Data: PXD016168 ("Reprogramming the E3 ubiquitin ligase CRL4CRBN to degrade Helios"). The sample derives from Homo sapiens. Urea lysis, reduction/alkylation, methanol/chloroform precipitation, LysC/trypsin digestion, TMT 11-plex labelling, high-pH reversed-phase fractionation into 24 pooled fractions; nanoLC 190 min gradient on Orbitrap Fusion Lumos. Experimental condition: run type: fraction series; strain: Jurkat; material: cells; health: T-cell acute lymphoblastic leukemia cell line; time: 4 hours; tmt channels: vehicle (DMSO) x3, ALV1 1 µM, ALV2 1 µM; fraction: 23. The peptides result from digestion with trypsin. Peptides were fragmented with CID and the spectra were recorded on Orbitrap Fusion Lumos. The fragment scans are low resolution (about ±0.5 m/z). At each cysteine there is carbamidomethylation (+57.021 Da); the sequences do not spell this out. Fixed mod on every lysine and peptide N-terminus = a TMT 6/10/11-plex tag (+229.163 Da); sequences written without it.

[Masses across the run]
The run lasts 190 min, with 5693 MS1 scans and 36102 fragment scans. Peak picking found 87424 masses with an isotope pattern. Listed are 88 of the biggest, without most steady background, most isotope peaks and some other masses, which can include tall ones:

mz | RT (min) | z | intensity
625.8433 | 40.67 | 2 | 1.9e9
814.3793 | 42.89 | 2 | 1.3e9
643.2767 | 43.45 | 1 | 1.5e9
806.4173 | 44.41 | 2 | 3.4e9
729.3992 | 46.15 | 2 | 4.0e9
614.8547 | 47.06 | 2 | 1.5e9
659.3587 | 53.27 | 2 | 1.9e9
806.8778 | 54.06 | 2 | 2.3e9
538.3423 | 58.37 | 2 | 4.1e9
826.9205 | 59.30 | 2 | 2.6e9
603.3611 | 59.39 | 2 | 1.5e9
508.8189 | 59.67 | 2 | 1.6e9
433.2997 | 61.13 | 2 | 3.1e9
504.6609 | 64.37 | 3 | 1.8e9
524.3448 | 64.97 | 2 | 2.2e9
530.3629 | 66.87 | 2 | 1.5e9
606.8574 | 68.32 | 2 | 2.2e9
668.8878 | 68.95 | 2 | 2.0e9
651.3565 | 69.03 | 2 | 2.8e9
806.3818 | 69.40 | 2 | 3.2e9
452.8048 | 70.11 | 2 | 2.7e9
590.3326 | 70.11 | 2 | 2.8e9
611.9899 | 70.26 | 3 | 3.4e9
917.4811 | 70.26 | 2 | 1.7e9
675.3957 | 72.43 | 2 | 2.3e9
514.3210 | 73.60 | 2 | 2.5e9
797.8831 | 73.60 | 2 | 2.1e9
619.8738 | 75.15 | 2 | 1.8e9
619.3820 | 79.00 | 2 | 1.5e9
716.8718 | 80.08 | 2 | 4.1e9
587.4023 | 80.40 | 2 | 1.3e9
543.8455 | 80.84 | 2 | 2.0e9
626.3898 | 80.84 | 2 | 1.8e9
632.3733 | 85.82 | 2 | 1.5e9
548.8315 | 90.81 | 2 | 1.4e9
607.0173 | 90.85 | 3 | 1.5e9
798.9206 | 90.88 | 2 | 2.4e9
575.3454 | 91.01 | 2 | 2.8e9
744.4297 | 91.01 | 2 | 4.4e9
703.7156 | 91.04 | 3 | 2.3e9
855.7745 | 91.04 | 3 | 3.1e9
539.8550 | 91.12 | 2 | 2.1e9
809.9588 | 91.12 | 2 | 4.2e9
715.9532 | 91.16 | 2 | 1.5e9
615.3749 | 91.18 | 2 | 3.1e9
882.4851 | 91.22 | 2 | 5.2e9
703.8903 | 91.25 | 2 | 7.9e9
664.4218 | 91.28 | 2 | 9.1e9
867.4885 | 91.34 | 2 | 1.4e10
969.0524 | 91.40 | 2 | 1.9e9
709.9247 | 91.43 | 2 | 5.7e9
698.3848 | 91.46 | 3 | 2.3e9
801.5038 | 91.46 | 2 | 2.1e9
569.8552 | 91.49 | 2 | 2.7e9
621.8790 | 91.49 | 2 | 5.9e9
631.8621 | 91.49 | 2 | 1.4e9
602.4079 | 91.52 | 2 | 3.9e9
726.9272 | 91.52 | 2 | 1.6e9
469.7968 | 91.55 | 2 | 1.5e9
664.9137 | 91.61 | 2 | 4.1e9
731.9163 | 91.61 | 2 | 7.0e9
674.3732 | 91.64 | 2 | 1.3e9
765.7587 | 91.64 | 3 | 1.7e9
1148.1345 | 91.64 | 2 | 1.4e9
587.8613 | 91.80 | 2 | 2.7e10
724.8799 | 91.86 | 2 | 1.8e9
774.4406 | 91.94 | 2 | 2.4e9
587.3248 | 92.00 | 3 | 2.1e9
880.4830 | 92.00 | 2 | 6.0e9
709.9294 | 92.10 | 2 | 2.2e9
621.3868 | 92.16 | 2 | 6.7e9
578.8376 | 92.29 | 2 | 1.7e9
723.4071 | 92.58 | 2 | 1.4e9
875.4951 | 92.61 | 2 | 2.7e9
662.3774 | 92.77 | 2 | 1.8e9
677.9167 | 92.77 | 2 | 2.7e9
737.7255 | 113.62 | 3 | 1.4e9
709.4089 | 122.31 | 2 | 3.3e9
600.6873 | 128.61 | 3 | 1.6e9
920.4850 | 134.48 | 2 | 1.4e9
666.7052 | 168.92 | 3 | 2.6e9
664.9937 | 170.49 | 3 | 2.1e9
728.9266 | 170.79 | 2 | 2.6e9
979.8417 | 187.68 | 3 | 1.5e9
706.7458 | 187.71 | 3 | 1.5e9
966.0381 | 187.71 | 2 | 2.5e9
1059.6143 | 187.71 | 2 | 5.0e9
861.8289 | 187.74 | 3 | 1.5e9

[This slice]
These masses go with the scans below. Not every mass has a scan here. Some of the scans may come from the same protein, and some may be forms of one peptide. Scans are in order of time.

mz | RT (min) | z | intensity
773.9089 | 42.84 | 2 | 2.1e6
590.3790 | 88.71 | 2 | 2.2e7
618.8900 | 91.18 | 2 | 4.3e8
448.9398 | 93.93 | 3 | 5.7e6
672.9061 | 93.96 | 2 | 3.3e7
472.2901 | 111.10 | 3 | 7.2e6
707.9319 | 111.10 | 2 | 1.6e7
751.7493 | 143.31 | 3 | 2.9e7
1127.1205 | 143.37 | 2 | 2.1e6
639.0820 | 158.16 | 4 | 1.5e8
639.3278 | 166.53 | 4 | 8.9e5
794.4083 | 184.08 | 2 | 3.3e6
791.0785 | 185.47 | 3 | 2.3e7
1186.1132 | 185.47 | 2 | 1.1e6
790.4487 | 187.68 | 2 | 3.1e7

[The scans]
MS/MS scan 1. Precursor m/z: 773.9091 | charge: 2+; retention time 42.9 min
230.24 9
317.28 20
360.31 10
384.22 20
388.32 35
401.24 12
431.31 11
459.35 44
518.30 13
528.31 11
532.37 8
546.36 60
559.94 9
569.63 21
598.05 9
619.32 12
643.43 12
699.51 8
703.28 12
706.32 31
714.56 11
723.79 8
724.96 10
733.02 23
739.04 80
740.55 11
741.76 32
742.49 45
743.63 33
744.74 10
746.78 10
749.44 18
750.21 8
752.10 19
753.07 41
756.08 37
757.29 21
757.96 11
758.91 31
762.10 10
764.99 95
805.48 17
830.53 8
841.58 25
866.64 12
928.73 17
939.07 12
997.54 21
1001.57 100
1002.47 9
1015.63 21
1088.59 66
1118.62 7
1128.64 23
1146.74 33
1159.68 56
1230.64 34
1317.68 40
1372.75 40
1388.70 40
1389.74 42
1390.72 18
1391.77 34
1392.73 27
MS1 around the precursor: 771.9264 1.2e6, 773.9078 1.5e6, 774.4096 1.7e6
Best hit: SAASPVVSSMPER (high)
Peaks accounted for: y3 = 401.24, y4 = 532.37, y5 = 619.32, y6 = 706.32, y7 = 805.48, y9 = 1001.57, y10 = 1088.59, y11 = 1159.68, y12 = 1230.64, b1 = 317.28, b2 = 388.32, b3 = 459.35, b4 = 546.36, b5 = 643.43, b6 = 742.49, b7 = 841.58, b8 = 928.73, b9 = 1015.63, b10 = 1146.74, b12 = 1372.75, y3-NH3 = 384.22, b4-H2O = 528.31, b9-H2O = 997.54, b10-H2O = 1128.64, a2 = 360.31, a3 = 431.31, a4 = 518.30, a10 = 1118.62, precursor-H2O++ = 764.99, y9 isotope = 1002.47

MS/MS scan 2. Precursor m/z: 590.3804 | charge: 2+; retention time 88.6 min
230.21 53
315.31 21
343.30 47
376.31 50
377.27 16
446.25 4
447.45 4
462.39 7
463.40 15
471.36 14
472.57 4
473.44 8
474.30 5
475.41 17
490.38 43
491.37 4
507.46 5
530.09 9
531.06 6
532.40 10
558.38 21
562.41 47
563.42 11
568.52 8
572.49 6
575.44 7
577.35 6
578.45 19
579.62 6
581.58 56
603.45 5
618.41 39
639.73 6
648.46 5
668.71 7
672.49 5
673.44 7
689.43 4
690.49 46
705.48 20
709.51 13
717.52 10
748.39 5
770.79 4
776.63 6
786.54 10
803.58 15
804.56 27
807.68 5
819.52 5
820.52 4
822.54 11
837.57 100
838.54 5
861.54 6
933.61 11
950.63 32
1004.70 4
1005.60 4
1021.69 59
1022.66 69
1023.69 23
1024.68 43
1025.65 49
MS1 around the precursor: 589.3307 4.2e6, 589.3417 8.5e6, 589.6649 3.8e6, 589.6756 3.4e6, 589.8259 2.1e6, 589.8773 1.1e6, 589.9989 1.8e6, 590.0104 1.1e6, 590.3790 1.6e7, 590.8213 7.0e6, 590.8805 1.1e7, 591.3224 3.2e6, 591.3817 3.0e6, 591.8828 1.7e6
Best hit: FLSAGVK (fairly high)
Peaks accounted for: y1 = 376.31, y2 = 475.41, y3 = 532.40, y4 = 603.45, y5 = 690.49, y6 = 803.58, b1 = 377.27, b2 = 490.38, b3 = 577.35, b4 = 648.46, b5 = 705.48, b6 = 804.56, y5-H2O = 672.49, y5-NH3 = 673.44, a2 = 462.39, a6 = 776.63, b6-H2O or y6-NH3 = 786.54, precursor-H2O++ = 581.58, b2 isotope = 491.37

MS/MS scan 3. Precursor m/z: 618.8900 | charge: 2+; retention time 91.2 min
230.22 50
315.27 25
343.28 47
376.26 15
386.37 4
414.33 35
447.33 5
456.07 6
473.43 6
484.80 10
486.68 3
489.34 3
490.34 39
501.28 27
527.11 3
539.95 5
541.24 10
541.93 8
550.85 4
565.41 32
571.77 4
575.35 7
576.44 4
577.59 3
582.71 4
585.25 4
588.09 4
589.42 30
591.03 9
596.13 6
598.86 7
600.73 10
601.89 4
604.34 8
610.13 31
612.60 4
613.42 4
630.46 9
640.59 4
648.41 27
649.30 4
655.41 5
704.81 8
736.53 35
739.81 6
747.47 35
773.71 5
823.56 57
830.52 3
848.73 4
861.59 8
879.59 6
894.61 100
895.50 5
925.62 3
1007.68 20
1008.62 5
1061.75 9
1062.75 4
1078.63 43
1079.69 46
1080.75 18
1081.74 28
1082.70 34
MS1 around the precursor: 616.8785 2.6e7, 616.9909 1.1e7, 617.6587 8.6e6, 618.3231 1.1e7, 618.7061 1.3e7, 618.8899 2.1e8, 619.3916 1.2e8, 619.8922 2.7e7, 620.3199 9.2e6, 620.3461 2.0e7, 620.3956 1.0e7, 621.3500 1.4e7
Best hit: IASFVNK (high)
Peaks accounted for: y1 = 376.26, y2 = 490.34, y3 = 589.42, y4 = 736.53, y5 = 823.56, y6 = 894.61, b1 = 343.28, b2 = 414.33, b3 = 501.28, b4 = 648.41, b5 = 747.47, b6 = 861.59, b4-H2O = 630.46, a1 = 315.27, a2 = 386.37, precursor-H2O++ = 610.13, b4 isotope = 649.30, y6 isotope = 895.50

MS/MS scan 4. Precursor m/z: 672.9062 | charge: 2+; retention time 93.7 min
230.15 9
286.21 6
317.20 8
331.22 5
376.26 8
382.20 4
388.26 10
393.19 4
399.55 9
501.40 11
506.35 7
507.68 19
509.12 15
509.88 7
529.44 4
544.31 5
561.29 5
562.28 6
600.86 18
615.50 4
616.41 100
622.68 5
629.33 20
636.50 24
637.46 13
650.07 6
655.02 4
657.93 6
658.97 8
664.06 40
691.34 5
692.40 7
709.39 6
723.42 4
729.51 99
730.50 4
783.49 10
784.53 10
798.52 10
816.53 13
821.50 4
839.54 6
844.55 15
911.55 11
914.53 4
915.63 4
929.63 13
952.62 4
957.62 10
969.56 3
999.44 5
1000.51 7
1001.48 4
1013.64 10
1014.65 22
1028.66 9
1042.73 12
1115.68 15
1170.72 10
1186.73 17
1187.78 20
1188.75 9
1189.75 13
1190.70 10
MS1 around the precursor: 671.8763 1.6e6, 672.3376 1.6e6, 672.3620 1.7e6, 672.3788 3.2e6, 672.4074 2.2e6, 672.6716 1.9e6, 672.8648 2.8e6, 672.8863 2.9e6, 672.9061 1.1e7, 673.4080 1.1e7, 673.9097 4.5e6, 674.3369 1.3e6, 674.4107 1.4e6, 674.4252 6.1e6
Best hit: SAIDISILQR (high)
Peaks accounted for: y4 = 529.44, y6 = 729.51, y7 = 844.55, y8 = 957.62, y9 = 1028.66, b1 = 317.20, b2 = 388.26, b3 = 501.40, b6 = 816.53, b7 = 929.63, b8 = 1042.73, b9 = 1170.72, y2-NH3 = 286.21, b6-H2O = 798.52, b7-H2O = 911.55, a8 = 1014.65, y5 or b4 = 616.41, precursor-H2O++ = 664.06, y6 isotope = 730.50

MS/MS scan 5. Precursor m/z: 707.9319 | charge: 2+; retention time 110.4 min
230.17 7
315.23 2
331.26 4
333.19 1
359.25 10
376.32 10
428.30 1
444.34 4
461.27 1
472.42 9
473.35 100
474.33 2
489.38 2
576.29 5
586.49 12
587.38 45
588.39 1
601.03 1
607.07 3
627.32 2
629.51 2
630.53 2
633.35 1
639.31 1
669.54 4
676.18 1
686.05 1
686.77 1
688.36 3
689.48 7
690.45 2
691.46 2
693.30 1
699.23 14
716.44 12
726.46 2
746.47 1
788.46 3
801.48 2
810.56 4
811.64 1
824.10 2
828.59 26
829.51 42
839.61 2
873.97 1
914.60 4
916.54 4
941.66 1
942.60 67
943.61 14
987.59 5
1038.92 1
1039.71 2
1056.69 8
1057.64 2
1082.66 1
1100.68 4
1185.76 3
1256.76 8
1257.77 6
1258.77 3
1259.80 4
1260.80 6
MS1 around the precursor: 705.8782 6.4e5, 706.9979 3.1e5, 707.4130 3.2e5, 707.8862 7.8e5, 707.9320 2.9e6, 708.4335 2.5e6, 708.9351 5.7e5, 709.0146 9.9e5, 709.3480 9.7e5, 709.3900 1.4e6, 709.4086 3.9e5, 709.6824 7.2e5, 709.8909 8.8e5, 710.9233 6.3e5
Best hit: EIDELIPK (high)
Peaks accounted for: y1 = 376.32, y2 = 473.35, y3 = 586.49, y5 = 828.59, y6 = 943.61, y7 = 1056.69, b1 = 359.25, b2 = 472.42, b3 = 587.38, b4 = 716.44, b5 = 829.51, b6 = 942.60, y5-H2O = 810.56, a1 = 331.26, a2 = 444.34, a4 = 688.36, a5 = 801.48, a6 = 914.60, precursor-H2O++ = 699.23, y2 isotope = 474.33, b3 isotope = 588.39, y5-H2O isotope = 811.64, y7 isotope = 1057.64

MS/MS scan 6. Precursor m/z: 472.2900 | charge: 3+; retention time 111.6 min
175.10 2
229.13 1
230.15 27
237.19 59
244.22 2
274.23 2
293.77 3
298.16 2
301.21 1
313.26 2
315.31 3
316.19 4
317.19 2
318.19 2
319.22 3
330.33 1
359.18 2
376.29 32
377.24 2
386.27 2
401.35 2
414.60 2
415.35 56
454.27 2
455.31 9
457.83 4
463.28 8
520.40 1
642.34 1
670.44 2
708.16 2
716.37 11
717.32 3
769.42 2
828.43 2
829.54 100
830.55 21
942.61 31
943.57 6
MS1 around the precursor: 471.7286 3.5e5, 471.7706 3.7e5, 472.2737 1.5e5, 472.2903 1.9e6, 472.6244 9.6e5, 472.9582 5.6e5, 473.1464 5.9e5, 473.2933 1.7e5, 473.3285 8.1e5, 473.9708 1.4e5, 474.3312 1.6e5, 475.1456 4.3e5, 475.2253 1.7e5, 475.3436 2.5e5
Best hit: ELEDLIPK (low) / EIDELIPK (very low)
The fragments do not clearly separate these candidates.
Peaks accounted for (best match): y1 = 376.29, y2++ = 237.19, y3++ = 293.77, b4 = 716.37, b5 = 829.54, b5++ = 415.35, b6 = 942.61, y2-H2O = 455.31, y1 isotope = 377.24, b4 isotope = 717.32, b5 isotope = 830.55

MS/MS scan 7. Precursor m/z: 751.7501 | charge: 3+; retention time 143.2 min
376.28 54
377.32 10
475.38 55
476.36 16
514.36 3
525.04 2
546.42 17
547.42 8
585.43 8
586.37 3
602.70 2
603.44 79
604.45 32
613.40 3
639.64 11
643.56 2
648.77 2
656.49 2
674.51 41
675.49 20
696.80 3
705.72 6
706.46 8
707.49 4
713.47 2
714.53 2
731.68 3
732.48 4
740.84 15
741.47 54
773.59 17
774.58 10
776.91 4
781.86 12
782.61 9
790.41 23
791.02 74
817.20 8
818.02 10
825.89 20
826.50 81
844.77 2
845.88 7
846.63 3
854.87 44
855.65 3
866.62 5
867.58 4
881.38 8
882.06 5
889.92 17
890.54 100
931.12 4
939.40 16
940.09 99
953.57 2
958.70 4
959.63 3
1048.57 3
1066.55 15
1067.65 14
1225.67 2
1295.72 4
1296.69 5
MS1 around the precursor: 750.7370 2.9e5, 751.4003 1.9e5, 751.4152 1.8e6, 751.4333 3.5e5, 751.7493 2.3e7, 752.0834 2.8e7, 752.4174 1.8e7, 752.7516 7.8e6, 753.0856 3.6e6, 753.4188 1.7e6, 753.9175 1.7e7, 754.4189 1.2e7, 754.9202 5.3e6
Best hit: EFTVCSIGTANAVAGAVK (high)
Peaks accounted for: y1 = 376.28, y2 = 475.38, y3 = 546.42, y4 = 603.44, y5 = 674.51, y6 = 773.59, y8 = 958.70, b4 = 706.46, b6 = 953.57, b7 = 1066.55, b10 = 1295.72, b12++ = 740.84, b13++ = 790.41, b14++ = 825.89, b15++ = 854.87, b16++ = 889.92, y5-H2O = 656.49, b7-H2O = 1048.57, b10-H2O++ = 639.64, b14-H2O++ = 817.20, y1 isotope = 377.32, y2 isotope = 476.36, y3 isotope = 547.42, y4 isotope = 604.45, y5 isotope = 675.49, b4 isotope = 707.49

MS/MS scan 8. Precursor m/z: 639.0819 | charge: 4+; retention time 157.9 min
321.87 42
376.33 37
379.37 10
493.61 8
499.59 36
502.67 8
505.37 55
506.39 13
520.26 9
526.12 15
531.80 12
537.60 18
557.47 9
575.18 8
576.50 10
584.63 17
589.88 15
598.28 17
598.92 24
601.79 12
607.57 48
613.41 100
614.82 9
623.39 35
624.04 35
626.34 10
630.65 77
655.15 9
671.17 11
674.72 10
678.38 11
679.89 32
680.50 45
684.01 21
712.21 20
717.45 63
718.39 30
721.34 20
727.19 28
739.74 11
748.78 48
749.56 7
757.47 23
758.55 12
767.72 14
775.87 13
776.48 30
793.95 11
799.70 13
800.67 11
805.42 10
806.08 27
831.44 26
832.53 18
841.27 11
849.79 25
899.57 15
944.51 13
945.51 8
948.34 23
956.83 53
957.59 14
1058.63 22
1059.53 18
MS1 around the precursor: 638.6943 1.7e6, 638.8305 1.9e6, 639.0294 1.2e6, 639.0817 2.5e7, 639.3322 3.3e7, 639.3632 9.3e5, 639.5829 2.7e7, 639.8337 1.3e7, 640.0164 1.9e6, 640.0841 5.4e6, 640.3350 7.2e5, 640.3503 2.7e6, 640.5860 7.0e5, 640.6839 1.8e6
Best hit: WWDNLNHLNQFVDHEK (high)
Peaks accounted for: y1 = 376.33, y2 = 505.37, y3++ = 321.87, y4 = 757.47, y4++ = 379.37, y6++ = 502.67, y8++ = 623.39, y9++ = 679.89, y10++ = 748.78, y10+++ = 499.59, y11++ = 805.42, y12+++ = 575.18, y13+++ = 613.41, b3 = 717.45, b4 = 831.44, b5 = 944.51, b6 = 1058.63, b8++ = 655.15, b9++ = 712.21, b10++ = 775.87, b11++ = 849.79, b13++ = 956.83, y2 isotope = 506.39, b3 isotope = 718.39, y4 isotope = 758.55, b4 isotope = 832.53, b5 isotope = 945.51, b6 isotope = 1059.53

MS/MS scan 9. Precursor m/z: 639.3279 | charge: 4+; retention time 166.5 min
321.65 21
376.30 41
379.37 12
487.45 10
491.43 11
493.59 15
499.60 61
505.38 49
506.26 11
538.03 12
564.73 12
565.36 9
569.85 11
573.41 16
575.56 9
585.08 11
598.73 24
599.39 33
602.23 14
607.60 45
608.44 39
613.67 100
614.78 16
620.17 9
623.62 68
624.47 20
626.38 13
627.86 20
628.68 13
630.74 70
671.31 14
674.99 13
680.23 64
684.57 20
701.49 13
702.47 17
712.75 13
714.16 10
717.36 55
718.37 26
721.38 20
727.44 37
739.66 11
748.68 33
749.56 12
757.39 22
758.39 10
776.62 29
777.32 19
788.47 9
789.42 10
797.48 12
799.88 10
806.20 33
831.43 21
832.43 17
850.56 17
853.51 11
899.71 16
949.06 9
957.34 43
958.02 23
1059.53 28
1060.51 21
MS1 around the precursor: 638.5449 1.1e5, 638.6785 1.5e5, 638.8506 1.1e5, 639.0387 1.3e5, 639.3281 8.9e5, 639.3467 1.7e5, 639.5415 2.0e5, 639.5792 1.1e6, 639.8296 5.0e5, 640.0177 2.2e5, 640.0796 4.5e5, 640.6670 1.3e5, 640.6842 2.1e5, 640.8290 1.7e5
Compared with scan 8, this peptide measures about 0.98 Da heavier. The peaks in common include scan 8's y2, y4, y4++, y8++, y9++, y10++, y10+++ and y13+++.
Best hit: WWDNLN(+0.98)HLNQFVDHEK (low) / WWDN(+0.98)LNHLNQFVDHEK (very low) / WWDNLNHLN(+0.98)QFVDHEK (very low)
These differ only in where the modification sits.
Peaks accounted for (best match): y1 = 376.30, y2 = 505.38, y4 = 757.39, y4++ = 379.37, y8++ = 623.62, y9++ = 680.23, y10++ = 748.68, y10+++ = 499.60, y11++ = 806.20, y13+++ = 613.67, b3 = 717.36, b4 = 831.43, b6 = 1059.53, b10++ = 776.62, b12++ = 899.71, b13++ = 957.34, y2 isotope = 506.26, b3 isotope = 718.37, y4 isotope = 758.39, b6 isotope = 1060.51

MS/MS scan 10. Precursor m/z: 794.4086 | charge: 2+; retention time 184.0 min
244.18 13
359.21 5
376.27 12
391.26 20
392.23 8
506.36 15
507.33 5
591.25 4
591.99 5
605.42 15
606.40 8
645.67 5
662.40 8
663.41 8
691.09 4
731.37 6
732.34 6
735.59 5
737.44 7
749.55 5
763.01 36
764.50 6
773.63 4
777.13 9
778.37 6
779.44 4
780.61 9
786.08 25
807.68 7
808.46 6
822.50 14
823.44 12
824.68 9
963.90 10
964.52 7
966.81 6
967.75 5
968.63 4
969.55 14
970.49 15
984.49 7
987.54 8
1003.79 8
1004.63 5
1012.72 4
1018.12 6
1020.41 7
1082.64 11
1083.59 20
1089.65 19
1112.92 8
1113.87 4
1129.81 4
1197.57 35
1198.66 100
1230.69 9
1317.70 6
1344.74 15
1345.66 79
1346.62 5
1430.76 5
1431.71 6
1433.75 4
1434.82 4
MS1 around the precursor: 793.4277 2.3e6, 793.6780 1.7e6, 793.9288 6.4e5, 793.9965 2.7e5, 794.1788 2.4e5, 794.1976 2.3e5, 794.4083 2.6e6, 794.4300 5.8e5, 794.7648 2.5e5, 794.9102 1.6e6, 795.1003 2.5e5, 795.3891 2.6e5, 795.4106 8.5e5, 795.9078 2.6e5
Best hit: no peptide assigned

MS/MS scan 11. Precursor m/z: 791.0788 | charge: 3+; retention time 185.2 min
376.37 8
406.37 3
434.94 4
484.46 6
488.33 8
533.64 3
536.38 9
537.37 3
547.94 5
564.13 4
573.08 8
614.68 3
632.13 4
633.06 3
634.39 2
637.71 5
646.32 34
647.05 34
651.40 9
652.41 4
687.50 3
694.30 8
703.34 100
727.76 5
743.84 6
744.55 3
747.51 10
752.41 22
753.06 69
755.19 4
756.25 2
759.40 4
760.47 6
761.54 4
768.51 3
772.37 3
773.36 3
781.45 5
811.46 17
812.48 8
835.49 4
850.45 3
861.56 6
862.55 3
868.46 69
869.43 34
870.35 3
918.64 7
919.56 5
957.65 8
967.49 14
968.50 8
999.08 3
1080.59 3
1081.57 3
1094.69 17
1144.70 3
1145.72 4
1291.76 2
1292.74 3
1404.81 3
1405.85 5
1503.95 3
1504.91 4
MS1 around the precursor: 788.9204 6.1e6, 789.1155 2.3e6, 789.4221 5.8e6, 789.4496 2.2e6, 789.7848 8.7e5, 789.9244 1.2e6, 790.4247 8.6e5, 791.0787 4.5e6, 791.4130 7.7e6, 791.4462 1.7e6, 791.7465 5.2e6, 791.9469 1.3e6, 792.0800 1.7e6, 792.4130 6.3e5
Best hit: GVFINTGPEFLVGCDCK (high)
Peaks accounted for: y1 = 376.37, y2 = 536.38, y3 = 651.40, y4 = 811.46, y4++ = 406.37, y5 = 868.46, y6 = 967.49, y7 = 1080.59, b5 = 760.47, b6 = 861.56, b7 = 918.64, b9 = 1144.70, b9++ = 573.08, b10 = 1291.76, b10++ = 646.32, b11 = 1404.81, b11++ = 703.34, b12 = 1503.95, b12++ = 752.41, y3-NH3 = 634.39, y5-H2O = 850.45, y2 isotope = 537.37, y3 isotope = 652.41, y4 isotope = 812.48, b6 isotope = 862.55, y5 isotope = 869.43, b7 isotope = 919.56, y6 isotope = 968.50

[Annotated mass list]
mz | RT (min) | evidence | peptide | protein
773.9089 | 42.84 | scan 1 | SAASPVVSSMPER | SON
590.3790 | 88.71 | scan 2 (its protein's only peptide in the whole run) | FLSAGVK | CHST12 (rests on one peptide)
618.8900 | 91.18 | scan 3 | IASFVNK | ELMO1
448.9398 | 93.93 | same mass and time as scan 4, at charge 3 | SAIDISILQR | ELMO1
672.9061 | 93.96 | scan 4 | SAIDISILQR | ELMO1
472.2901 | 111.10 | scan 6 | ELEDLIPK (uncertain) | -
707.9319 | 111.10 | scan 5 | EIDELIPK | ANKRD17
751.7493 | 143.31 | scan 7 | EFTVCSIGTANAVAGAVK | NUP160
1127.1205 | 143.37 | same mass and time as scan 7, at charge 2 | EFTVCSIGTANAVAGAVK | NUP160
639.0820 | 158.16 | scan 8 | WWDNLNHLNQFVDHEK | IDI1
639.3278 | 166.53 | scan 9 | WWDNLN(+0.98)HLNQFVDHEK (site uncertain) | IDI1
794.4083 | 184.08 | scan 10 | unknown | -
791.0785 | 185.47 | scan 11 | GVFINTGPEFLVGCDCK | SETDB1
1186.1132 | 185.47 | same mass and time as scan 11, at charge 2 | GVFINTGPEFLVGCDCK | SETDB1
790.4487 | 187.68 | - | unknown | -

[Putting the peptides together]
- Scans 3 and 4: 2 peptides of Engulfment and cell motility protein 1 (ELMO1, Q92556). These scans cover residues 184-200 of its 727 residues.